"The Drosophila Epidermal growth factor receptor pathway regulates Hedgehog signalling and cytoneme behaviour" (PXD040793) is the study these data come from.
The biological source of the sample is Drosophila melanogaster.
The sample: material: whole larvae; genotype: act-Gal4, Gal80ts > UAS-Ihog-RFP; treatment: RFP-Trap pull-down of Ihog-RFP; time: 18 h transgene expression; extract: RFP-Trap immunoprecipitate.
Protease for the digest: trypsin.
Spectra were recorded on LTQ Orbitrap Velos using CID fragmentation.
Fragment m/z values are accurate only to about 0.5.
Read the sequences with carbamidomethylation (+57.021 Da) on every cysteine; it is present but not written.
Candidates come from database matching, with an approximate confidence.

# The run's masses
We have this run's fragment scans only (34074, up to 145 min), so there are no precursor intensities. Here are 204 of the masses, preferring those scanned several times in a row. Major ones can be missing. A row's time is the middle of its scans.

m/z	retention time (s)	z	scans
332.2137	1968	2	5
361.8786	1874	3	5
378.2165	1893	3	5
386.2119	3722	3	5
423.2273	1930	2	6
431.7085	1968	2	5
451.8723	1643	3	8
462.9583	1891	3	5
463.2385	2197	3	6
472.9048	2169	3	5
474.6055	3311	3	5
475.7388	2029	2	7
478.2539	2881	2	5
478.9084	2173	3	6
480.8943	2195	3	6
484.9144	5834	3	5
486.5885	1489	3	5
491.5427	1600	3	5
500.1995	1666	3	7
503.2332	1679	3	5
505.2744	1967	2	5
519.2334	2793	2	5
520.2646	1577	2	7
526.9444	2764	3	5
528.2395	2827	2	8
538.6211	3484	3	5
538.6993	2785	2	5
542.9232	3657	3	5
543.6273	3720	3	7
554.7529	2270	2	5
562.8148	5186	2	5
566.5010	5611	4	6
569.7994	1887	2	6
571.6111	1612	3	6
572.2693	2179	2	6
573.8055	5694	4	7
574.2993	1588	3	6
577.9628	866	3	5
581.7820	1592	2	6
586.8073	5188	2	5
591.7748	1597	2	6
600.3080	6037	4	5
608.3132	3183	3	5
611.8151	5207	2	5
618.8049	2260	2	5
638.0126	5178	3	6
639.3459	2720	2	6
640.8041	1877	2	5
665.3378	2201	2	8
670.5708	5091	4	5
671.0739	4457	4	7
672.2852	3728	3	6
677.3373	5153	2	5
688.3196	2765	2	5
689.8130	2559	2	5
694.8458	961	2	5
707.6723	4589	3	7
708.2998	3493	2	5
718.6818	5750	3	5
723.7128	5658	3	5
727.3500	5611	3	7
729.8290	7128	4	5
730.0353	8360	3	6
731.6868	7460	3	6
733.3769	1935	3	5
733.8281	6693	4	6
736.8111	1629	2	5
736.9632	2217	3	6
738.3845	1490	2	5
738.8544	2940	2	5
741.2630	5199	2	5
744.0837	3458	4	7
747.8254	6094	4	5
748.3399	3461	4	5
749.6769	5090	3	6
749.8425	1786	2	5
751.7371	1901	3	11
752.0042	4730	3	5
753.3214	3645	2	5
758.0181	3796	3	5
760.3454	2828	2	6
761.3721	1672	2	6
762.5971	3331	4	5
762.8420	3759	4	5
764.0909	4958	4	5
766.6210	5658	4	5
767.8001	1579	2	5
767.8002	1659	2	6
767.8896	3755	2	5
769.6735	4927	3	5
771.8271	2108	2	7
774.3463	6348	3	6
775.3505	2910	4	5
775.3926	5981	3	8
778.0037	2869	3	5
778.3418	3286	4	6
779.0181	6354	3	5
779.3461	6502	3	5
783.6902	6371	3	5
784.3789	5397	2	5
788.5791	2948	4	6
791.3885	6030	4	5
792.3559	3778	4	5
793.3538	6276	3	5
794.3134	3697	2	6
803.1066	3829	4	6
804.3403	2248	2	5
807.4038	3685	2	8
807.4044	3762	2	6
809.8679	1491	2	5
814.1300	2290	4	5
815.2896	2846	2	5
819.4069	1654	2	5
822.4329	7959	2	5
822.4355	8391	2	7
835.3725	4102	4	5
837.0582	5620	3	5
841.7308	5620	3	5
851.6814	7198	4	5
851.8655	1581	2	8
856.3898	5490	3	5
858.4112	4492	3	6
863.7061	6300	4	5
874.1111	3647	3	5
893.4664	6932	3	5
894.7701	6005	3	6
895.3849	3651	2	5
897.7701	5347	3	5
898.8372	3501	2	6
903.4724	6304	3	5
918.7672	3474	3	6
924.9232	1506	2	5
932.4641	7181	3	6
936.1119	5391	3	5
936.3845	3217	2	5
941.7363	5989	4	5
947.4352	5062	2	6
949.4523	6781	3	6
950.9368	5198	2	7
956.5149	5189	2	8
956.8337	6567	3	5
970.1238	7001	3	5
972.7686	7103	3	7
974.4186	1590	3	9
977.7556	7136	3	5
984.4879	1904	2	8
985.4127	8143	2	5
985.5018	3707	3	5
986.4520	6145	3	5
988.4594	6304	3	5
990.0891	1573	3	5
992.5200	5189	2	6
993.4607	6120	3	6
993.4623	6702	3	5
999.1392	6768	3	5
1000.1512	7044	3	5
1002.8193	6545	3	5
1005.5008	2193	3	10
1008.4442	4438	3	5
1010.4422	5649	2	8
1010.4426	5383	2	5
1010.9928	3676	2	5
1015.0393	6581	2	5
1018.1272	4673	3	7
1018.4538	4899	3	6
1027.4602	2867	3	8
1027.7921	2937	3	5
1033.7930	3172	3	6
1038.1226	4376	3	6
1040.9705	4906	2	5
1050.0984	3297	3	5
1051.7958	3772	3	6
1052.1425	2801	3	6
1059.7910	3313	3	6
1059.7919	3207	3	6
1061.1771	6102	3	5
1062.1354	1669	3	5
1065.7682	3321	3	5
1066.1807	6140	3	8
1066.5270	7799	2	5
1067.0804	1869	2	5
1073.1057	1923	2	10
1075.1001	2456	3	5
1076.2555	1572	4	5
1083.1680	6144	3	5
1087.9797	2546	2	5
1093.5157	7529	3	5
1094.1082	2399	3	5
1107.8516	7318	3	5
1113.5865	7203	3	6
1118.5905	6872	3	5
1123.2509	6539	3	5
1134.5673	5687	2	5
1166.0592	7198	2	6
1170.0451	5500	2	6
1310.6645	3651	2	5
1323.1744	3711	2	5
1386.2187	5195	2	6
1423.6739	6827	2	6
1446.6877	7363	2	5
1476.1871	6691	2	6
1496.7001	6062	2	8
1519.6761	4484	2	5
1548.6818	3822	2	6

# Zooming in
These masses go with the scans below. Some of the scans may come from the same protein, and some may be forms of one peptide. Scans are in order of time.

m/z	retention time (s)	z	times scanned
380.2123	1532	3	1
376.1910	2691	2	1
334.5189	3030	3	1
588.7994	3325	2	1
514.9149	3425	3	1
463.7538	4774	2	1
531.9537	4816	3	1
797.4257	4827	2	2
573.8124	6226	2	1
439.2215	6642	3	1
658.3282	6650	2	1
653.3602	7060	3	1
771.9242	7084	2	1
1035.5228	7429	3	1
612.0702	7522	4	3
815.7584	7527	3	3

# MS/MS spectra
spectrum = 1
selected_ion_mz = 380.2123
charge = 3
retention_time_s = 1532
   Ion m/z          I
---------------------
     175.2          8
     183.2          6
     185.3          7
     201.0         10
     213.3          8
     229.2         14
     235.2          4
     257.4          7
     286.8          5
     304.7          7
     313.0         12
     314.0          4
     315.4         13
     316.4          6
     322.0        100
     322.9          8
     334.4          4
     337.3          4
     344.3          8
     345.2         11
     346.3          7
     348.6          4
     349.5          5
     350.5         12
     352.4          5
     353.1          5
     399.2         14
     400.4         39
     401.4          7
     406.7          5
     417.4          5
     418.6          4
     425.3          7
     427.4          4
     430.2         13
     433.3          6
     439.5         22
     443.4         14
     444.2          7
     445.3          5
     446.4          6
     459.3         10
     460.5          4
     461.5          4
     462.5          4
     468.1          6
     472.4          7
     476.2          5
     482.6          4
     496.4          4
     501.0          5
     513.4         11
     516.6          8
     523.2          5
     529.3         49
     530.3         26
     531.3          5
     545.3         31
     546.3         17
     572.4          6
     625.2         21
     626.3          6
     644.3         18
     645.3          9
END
Potential peptides:
1) HFNPEIPKR selected as M+1 - confident, 99%
Source protein: Fatty acid synthase (FASN3, Q7PLB8)
Annotated peaks: 175.2 [y1+], 322.0 [y5++], 399.2 [b3+], 400.4 [y3+], 401.4 [y3+ 13C], 513.4 [y4+], 625.2 [b5+], 626.3 [b5+ 13C]

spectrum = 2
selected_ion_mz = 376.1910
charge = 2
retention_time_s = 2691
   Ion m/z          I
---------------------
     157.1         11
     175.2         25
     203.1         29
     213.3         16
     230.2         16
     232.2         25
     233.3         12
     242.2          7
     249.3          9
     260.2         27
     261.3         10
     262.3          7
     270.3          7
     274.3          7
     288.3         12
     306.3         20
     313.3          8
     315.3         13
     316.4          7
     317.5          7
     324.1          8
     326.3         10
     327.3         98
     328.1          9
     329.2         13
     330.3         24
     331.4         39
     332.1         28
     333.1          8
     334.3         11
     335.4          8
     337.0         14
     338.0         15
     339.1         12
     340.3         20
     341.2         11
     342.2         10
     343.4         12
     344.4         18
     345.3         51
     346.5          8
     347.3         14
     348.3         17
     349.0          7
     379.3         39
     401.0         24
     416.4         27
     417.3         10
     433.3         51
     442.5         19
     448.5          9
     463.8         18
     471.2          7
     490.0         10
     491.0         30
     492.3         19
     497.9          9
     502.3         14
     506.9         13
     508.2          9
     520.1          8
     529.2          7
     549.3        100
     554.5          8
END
Potential peptides:
1) SDGLFGR - confident, 99%
Source protein: Fatty acid synthase (FASN3, Q7PLB8)
Annotated peaks: 157.1 [y1-H2O+], 175.2 [y1+ or a2+], 203.1 [b2+], 232.2 [y2+ or a3+], 242.2 [b3-H2O+], 260.2 [b3+], 379.3 [y3+], 492.3 [y4+], 502.3 [b5-H2O+], 549.3 [y5+]

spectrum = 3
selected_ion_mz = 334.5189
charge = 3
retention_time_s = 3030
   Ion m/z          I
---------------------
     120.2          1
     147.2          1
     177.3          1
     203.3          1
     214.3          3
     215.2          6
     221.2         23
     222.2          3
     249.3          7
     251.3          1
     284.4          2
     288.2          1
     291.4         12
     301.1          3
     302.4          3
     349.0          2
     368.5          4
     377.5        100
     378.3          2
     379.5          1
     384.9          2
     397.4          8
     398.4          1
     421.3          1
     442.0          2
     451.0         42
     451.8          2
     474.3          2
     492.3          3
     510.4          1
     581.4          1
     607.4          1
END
Potential peptides:
1) TFGDAIIHK - confident, 99%
Source protein: GM14349p (anon-WO0153538.36, Q9VAC1)
Annotated peaks: 221.2 [a2+], 249.3 [b2+], 291.4 [y5++], 301.1 [y8+++], 349.0 [y6++], 368.5 [y7-H2O++], 377.5 [y7++], 397.4 [y3+], 398.4 [y3+ 13C], 421.3 [b4+], 451.0 [y8++], 492.3 [b5+]

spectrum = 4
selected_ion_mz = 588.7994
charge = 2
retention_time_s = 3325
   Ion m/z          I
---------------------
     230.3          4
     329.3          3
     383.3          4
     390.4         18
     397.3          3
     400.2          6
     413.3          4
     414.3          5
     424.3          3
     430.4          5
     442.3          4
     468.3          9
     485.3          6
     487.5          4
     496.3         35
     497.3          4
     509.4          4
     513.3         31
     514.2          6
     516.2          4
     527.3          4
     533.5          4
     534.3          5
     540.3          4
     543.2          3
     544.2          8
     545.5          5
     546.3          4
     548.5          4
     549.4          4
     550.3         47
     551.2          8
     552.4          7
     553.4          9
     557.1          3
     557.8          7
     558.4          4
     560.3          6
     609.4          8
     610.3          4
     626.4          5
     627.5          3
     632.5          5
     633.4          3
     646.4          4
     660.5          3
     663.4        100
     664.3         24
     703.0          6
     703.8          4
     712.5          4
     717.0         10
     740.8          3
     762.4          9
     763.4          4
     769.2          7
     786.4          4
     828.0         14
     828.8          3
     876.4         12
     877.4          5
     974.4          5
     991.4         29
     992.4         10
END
Potential peptides:
1) AIDNVLCSQR selected as M+1 - confident, 99%
Source protein: Fatty acid synthase (FASN3, Q7PLB8)
Annotated peaks: 390.4 [y3+], 414.3 [b4+], 485.3 [a5+], 496.3 [y8++], 513.3 [b5+], 514.2 [b5+ 13C], 550.3 [y4+], 551.2 [y4+ 13C], 609.4 [b6-NH3+], 610.3 [b6-NH3+ 13C], 626.4 [b6+], 646.4 [y5-NH3+], 663.4 [y5+], 664.3 [y5+ 13C], 762.4 [y6+], 763.4 [y6+ 13C], 786.4 [b7+], 876.4 [y7+], 877.4 [y7+ 13C], 974.4 [y8-NH3+], 991.4 [y8+], 992.4 [y8+ 13C]

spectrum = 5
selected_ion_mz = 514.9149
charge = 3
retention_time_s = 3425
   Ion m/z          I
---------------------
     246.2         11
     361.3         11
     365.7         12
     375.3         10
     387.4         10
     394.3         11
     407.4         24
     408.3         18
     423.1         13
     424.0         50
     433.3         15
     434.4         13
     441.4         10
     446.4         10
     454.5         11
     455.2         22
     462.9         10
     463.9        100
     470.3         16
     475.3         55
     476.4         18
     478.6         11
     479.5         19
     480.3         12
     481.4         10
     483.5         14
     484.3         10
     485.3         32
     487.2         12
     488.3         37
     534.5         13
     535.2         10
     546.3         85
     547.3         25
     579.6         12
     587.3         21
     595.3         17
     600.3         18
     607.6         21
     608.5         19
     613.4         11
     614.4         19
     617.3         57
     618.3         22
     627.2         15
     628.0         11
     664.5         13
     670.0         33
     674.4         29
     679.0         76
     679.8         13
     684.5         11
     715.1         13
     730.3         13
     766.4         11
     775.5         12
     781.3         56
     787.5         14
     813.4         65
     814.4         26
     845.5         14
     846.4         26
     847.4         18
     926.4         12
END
Potential peptides:
1) HQAFEAELAANADR - confident, 98%
Source protein: Spectrin alpha chain (alpha-Spec, P13395)
Annotated peaks: 361.3 [y3+], 365.7 [y7++], 407.4 [b7++], 463.9 [b8++], 475.3 [y4+], 476.4 [y4+ 13C], 546.3 [y5+], 547.3 [y5+ 13C], 600.3 [y6-NH3+], 613.4 [b5+], 617.3 [y6+], 618.3 [y6+ 13C], 627.2 [b12++], 730.3 [y7+], 813.4 [b7+], 814.4 [b7+ 13C], 926.4 [b8+]

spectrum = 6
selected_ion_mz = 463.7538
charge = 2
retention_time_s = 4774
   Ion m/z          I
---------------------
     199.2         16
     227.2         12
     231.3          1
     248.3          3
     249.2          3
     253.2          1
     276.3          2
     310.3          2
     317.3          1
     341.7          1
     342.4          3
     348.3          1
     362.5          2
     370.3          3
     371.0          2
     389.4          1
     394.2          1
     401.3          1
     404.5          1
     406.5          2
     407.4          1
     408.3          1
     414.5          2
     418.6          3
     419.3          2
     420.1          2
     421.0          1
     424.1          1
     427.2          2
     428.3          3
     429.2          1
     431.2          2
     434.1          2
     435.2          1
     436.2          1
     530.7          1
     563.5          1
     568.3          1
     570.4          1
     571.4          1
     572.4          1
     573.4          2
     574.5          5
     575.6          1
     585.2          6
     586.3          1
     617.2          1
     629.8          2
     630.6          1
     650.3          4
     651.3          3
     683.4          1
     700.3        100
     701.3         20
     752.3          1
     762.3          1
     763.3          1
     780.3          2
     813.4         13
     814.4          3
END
Potential peptides:
1) LLDQFYK - fairly confident, 95%
Source protein: Fatty acid synthase (FASN3, Q7PLB8)
Annotated peaks: 199.2 [a2+], 227.2 [b2+], 310.3 [y2+], 585.2 [y4+], 586.3 [y4+ 13C], 700.3 [y5+], 701.3 [y5+ 13C], 813.4 [y6+], 814.4 [y6+ 13C]

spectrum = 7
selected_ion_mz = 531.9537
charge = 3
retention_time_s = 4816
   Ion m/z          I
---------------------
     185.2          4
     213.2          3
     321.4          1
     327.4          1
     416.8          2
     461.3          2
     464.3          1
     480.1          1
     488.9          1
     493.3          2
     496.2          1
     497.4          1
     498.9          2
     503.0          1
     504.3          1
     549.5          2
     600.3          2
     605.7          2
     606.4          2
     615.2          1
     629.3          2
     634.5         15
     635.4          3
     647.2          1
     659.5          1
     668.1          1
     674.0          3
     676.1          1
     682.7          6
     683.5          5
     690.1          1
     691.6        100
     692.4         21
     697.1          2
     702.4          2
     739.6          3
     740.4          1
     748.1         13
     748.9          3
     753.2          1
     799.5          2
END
Potential peptides:
1) VLNGLCSHLPNEIK - confident, 99%
Source protein: BcDNA.GH08312 (Sap-r, Q9Y125)
Annotated peaks: 185.2 [a2+], 213.2 [b2+], 634.5 [y11++], 691.6 [y12++], 748.1 [y13++]

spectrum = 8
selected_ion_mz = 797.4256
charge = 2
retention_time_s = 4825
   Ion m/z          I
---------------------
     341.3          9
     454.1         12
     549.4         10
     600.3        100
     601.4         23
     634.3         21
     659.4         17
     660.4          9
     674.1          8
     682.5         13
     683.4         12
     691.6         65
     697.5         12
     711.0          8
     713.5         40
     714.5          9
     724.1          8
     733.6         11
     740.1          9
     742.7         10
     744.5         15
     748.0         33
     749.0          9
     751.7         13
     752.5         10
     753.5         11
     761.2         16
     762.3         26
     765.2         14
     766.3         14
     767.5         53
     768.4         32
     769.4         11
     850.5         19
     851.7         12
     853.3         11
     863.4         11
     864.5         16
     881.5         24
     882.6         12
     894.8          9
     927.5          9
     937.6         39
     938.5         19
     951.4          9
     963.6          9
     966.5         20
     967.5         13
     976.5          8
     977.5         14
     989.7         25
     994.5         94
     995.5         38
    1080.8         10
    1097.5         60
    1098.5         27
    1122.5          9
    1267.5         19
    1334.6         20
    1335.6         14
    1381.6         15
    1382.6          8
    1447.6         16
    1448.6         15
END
The same neutral mass as scan 7, in a different charge state and at about the same time. The peaks in common include that scan's y11++, y12++ and y13++.
Potential peptides:
1) VLNGLCSHLPNEIK - confident, 99%
Source protein: BcDNA.GH08312 (Sap-r, Q9Y125)
Annotated peaks: 549.4 [y9++], 600.3 [y5+], 601.4 [y5+ 13C], 634.3 [y11++], 691.6 [y12++], 713.5 [y6+], 714.5 [y6+ 13C], 748.0 [y13++], 850.5 [y7+], 851.7 [y7+ 13C], 863.4 [b8-H2O+], 881.5 [b8+], 882.6 [b8+ 13C], 937.6 [y8+], 938.5 [y8+ 13C], 966.5 [a9+], 976.5 [b9-H2O+], 977.5 [b9-NH3+], 994.5 [b9+], 995.5 [b9+ 13C], 1097.5 [y9+], 1098.5 [y9+ 13C], 1267.5 [y11+], 1334.6 [b12+], 1335.6 [b12+ 13C], 1381.6 [y12+], 1382.6 [y12+ 13C], 1447.6 [b13+], 1448.6 [b13+ 13C]

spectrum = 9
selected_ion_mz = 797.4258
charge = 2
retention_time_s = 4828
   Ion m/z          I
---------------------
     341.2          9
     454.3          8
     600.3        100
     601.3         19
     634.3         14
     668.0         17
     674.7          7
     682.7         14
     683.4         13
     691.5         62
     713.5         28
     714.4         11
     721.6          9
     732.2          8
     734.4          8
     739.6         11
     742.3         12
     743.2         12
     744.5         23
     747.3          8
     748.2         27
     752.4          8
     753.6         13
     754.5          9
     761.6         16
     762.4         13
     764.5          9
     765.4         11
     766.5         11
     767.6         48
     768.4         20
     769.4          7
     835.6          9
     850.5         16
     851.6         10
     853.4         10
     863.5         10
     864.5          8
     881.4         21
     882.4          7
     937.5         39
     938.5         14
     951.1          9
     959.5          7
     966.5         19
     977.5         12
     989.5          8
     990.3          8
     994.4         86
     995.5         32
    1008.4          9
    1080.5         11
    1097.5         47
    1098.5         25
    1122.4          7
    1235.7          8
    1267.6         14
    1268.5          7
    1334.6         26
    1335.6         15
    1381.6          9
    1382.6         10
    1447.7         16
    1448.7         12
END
Same precursor as scan 8 and at about the same time. Recurring here: scan 8's y6+, y7+, y8+, y9+, y11+, y11++, y12+ and y12++.
Potential peptides:
1) VLNGLCSHLPNEIK - confident, 99%
Source protein: BcDNA.GH08312 (Sap-r, Q9Y125)
Annotated peaks: 600.3 [y5+], 601.3 [y5+ 13C], 634.3 [y11++], 668.0 [b12++], 691.5 [y12++], 713.5 [y6+], 714.4 [y6+ 13C], 850.5 [y7+], 851.6 [y7+ 13C], 853.4 [a8+], 881.4 [b8+], 882.4 [b8+ 13C], 937.5 [y8+], 938.5 [y8+ 13C], 966.5 [a9+], 977.5 [b9-NH3+], 994.4 [b9+], 995.5 [b9+ 13C], 1080.5 [y9-NH3+], 1097.5 [y9+], 1098.5 [y9+ 13C], 1267.6 [y11+], 1268.5 [y11+ 13C], 1334.6 [b12+], 1335.6 [b12+ 13C], 1381.6 [y12+], 1447.7 [b13+], 1448.7 [b13+ 13C]

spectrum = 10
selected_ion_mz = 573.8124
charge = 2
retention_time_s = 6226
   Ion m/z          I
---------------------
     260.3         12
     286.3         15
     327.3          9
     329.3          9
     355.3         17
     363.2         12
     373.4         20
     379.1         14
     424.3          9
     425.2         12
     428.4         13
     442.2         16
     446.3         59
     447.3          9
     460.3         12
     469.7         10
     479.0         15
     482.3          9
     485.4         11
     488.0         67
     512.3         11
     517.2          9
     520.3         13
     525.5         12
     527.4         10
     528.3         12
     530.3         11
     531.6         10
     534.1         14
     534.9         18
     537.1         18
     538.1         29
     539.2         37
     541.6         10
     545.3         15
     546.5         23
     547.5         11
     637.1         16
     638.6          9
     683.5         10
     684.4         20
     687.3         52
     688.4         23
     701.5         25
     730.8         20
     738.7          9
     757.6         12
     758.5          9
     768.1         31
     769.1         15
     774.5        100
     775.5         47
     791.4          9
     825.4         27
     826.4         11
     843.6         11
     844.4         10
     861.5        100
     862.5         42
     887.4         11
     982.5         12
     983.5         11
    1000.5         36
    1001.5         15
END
Potential peptides:
1) GDLSSLQWLK - confident, 99%
Source protein: Fatty acid synthase (FASN3, Q7PLB8)
Annotated peaks: 260.3 [y2+], 286.3 [b3+], 355.3 [b4-H2O+], 373.4 [b4+], 428.4 [y3-H2O+], 442.2 [b5-H2O+], 446.3 [y3+], 447.3 [y3+ 13C], 460.3 [b5+], 488.0 [y8++], 684.4 [b7-NH3+], 687.3 [y5+], 688.4 [y5+ 13C], 701.5 [b7+], 774.5 [y6+], 775.5 [y6+ 13C], 861.5 [y7+], 862.5 [y7+ 13C], 887.4 [b8+], 982.5 [b9-H2O+], 1000.5 [b9+], 1001.5 [b9+ 13C]

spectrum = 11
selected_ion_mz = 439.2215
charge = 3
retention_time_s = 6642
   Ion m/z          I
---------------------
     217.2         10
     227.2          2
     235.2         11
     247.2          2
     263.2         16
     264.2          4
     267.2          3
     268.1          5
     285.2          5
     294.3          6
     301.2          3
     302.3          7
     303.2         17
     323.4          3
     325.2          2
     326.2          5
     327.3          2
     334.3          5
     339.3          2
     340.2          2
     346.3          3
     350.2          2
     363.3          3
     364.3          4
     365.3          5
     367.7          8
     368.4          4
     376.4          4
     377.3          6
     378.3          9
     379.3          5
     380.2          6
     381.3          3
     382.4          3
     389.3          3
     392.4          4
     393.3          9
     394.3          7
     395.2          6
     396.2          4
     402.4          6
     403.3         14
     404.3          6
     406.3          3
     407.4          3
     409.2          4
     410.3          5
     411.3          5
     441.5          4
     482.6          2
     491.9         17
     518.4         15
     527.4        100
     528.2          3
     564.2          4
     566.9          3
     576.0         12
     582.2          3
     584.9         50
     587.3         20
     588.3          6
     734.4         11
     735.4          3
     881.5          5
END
Potential peptides:
1) FDATFFGVHFK - confident, 99%
Source protein: Fatty acid synthase (FASN3, Q7PLB8)
Annotated peaks: 235.2 [a2+], 263.2 [b2+], 334.3 [b3+], 491.9 [y8++], 518.4 [y9-H2O++], 527.4 [y9++], 576.0 [y10-H2O++], 582.2 [b5+], 584.9 [y10++], 587.3 [y5+], 588.3 [y5+ 13C], 734.4 [y6+], 735.4 [y6+ 13C], 881.5 [y7+]

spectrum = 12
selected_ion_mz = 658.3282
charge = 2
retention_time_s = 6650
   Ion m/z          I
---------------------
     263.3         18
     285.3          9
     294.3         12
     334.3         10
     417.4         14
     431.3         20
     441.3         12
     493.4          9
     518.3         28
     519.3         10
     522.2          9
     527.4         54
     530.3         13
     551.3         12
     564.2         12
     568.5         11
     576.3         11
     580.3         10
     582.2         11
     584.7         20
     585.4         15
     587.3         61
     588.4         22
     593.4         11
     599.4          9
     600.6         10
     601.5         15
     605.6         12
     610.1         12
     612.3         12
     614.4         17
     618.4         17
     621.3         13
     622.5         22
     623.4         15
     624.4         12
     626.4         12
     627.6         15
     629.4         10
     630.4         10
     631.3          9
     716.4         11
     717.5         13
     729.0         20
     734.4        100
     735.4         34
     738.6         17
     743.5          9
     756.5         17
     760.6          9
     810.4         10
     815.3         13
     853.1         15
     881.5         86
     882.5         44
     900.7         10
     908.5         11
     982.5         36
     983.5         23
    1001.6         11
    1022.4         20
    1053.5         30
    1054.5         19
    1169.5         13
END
The same neutral mass as scan 11, in a different charge state and at about the same time. The peaks in common include scan 11's b3+, b5+, y5+, y6+, y7+ and y9++.
Potential peptides:
1) FDATFFGVHFK - confident, 99%
Source protein: Fatty acid synthase (FASN3, Q7PLB8)
Annotated peaks: 294.3 [y5++ or y2+], 334.3 [b3+], 431.3 [y3+], 441.3 [y7++], 527.4 [y9++], 530.3 [y4+], 564.2 [b5-H2O+], 582.2 [b5+], 587.3 [y5+], 588.4 [y5+ 13C], 734.4 [y6+], 735.4 [y6+ 13C], 881.5 [y7+], 882.5 [y7+ 13C], 982.5 [y8+], 983.5 [y8+ 13C], 1022.4 [b9+], 1053.5 [y9+], 1054.5 [y9+ 13C], 1169.5 [b10+]

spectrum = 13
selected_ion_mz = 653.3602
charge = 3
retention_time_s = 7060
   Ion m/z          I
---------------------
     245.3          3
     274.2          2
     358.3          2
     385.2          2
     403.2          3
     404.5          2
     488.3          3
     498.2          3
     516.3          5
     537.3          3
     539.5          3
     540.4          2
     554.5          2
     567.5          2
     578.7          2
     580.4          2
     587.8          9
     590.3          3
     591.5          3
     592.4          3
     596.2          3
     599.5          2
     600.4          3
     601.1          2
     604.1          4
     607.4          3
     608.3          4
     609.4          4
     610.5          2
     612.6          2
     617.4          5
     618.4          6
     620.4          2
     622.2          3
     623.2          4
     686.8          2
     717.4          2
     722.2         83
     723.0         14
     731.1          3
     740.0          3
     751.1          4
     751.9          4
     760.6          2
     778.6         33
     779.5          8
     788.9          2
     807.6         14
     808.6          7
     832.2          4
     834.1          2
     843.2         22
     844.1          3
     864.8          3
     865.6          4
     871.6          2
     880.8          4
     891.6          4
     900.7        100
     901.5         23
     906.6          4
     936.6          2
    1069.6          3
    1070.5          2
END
Potential peptides:
1) SADELPYLYVPLHTVIK - confident, 99%
Source protein: 6-phosphofructo 2-kinase/fructose 2,6-bisphosphatase long form (Pfrx, Q9VWH7)
Annotated peaks: 274.2 [b3+], 403.2 [b4+], 498.2 [b5-H2O+], 516.3 [b5+], 722.2 [y12++], 778.6 [y13++], 807.6 [y7+], 808.6 [y7+ 13C], 843.2 [y14++], 900.7 [y15++], 1069.6 [y9+], 1070.5 [y9+ 13C]

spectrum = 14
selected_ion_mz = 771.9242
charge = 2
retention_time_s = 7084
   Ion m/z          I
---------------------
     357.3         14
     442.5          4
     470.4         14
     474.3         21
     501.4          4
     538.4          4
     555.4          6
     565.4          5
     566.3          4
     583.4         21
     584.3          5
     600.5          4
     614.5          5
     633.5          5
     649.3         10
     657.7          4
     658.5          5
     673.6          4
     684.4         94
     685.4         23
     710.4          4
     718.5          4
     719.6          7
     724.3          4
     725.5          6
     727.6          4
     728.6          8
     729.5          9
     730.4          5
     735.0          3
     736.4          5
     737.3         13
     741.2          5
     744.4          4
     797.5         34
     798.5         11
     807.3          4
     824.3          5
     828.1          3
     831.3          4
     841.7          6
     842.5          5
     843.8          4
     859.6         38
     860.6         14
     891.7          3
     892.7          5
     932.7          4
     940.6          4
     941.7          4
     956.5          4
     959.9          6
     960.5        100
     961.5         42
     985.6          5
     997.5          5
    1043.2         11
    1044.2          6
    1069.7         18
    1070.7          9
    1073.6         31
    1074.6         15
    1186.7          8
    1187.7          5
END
Potential peptides:
1) LDQLIYIPLPDDK - confident, 99%
Source protein: Transitional endoplasmic reticulum ATPase TER94 (TER94, Q7KN62)
Annotated peaks: 357.3 [b3+], 470.4 [b4+], 474.3 [y4+], 555.4 [a5+], 565.4 [b5-H2O+], 583.4 [b5+], 584.3 [b5+ 13C], 684.4 [y6+], 685.4 [y6+ 13C], 718.5 [a6+], 728.6 [b6-H2O+], 729.5 [b6-NH3+], 730.4 [b6-NH3+ 13C], 797.5 [y7+], 798.5 [y7+ 13C], 859.6 [b7+], 860.6 [b7+ 13C], 956.5 [b8+], 960.5 [y8+], 961.5 [y8+ 13C], 1069.7 [b9+], 1070.7 [b9+ 13C], 1073.6 [y9+], 1074.6 [y9+ 13C], 1186.7 [y10+], 1187.7 [y10+ 13C]

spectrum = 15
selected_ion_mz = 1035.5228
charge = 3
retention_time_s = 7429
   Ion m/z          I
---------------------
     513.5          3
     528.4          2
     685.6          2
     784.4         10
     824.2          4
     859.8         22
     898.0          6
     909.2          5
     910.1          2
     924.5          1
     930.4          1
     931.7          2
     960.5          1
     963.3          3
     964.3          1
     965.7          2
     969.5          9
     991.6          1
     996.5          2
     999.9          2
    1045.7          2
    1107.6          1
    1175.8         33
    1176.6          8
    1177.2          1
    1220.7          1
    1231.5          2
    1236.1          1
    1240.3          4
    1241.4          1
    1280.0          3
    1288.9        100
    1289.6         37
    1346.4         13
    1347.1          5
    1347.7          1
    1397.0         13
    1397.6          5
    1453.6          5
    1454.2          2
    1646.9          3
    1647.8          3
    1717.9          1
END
Potential peptides:
1) VVLTDPEPYCIVAPETVIFCDGDPIKR selected as M+1 - confident, 99%
Source protein: Transitional endoplasmic reticulum ATPase TER94 (TER94, Q7KN62)
Annotated peaks: 513.5 [y4+], 685.6 [y6+], 784.4 [y20+++], 824.2 [y14++], 859.8 [y15++ or y22+++], 898.0 [y23+++], 909.2 [y16++], 931.7 [y24+++], 969.5 [y25+++], 1175.8 [y20++], 1240.3 [y21++], 1288.9 [y22++], 1346.4 [y23++], 1397.0 [y24++], 1453.6 [y25++], 1646.9 [y14+], 1647.8 [y14+ 13C], 1717.9 [y15+]

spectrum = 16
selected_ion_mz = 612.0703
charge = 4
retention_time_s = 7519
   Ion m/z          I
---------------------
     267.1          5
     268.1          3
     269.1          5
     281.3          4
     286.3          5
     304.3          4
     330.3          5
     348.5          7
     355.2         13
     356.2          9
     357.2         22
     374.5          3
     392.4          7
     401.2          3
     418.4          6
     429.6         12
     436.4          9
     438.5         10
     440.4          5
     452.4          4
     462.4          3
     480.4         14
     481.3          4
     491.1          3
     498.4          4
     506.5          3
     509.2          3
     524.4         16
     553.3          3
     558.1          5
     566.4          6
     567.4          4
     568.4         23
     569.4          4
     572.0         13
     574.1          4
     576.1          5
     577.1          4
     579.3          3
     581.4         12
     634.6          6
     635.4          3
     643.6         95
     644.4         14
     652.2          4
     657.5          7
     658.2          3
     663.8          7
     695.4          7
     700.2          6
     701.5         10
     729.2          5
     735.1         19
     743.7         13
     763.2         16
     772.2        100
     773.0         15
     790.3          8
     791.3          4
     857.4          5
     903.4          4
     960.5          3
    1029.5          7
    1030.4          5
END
Potential peptides:
1) DGATLQM[+15.9949]GIGSIPDAVLAALHNHK - fairly confident, 90%
Source protein: GM14349p (anon-WO0153538.36, Q9VAC1)
Annotated peaks: 429.6 [y12+++], 524.4 [b11++], 568.4 [b6-H2O+], 569.4 [b6-H2O+ 13C], 572.0 [b12-H2O++ or y17+++], 643.6 [y12++], 701.5 [y6-H2O+ or y20+++], 735.1 [y21+++ or y14-NH3++], 743.7 [y14++], 772.2 [y15++ or b16++], 960.5 [b10+], 1029.5 [b11-H2O+]

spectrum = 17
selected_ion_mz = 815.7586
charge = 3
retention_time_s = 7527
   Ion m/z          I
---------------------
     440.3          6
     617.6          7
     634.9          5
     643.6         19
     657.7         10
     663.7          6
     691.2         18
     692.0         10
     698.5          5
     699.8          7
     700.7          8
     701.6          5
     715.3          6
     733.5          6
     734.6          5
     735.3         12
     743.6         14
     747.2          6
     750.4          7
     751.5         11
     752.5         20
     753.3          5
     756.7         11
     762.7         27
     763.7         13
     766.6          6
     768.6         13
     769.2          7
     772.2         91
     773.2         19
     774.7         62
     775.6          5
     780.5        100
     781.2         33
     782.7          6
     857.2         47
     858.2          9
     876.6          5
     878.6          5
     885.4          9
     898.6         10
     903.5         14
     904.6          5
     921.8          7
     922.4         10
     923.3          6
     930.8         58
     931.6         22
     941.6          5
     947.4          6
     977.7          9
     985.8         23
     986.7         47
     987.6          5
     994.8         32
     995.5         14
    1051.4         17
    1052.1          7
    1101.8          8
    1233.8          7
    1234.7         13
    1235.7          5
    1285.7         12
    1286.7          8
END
Potential peptides:
1) DGATLQM[+15.9949]GIGSIPDAVLAALHNHK - fairly confident, 90%
Source protein: GM14349p (anon-WO0153538.36, Q9VAC1)
Annotated peaks: 440.3 [b5-H2O+], 643.6 [y12++], 699.8 [y13++], 715.3 [b7-H2O+], 733.5 [b7+], 743.6 [y14++], 772.2 [y15++ or b16++], 857.2 [y17++], 885.4 [b9-H2O+ or y8-H2O+], 903.5 [y8+ or b9+], 930.8 [y18++], 994.8 [y19++], 1051.4 [y20++], 1101.8 [y21++], 1285.7 [y12+], 1286.7 [y12+ 13C]

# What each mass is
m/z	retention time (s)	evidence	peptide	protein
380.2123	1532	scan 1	HFNPEIPKR selected as M+1	FASN3
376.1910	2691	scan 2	SDGLFGR	FASN3
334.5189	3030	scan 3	TFGDAIIHK	GM14349p (Q9VAC1)
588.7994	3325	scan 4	AIDNVLCSQR selected as M+1	FASN3
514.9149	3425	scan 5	HQAFEAELAANADR	alpha-Spec
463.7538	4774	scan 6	LLDQFYK	FASN3
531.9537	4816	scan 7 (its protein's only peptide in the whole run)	VLNGLCSHLPNEIK	Sap-r (rests on one peptide)
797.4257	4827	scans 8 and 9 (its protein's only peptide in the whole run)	VLNGLCSHLPNEIK	Sap-r (rests on one peptide)
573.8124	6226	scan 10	GDLSSLQWLK	FASN3
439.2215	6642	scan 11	FDATFFGVHFK	FASN3
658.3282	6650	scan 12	FDATFFGVHFK	FASN3
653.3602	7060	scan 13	SADELPYLYVPLHTVIK	Pfrx
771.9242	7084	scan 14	LDQLIYIPLPDDK	TER94
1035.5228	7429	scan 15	VVLTDPEPYCIVAPETVIFCDGDPIKR selected as M+1	TER94
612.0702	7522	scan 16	DGATLQM[+15.9949]GIGSIPDAVLAALHNHK	GM14349p (Q9VAC1)
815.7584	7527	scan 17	DGATLQM[+15.9949]GIGSIPDAVLAALHNHK	GM14349p (Q9VAC1)

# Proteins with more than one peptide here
- Scans 1, 2, 4, 6, 10, 11 and 12: 6 peptides of Fatty acid synthase (FASN3, Q7PLB8). These scans cover residues 59-67, 77-87, 289-295, 324-333, 1030-1036 and 1424-1433 of its 2394 residues.
- Scans 3, 16 and 17: 2 peptides of GM14349p (anon-WO0153538.36, Q9VAC1). These scans cover residues 201-209 and 248-271 of its 477 residues.
- Scans 14 and 15: 2 peptides of Transitional endoplasmic reticulum ATPase TER94 (TER94, Q7KN62). These scans cover residues 162-188 and 636-648 of its 801 residues.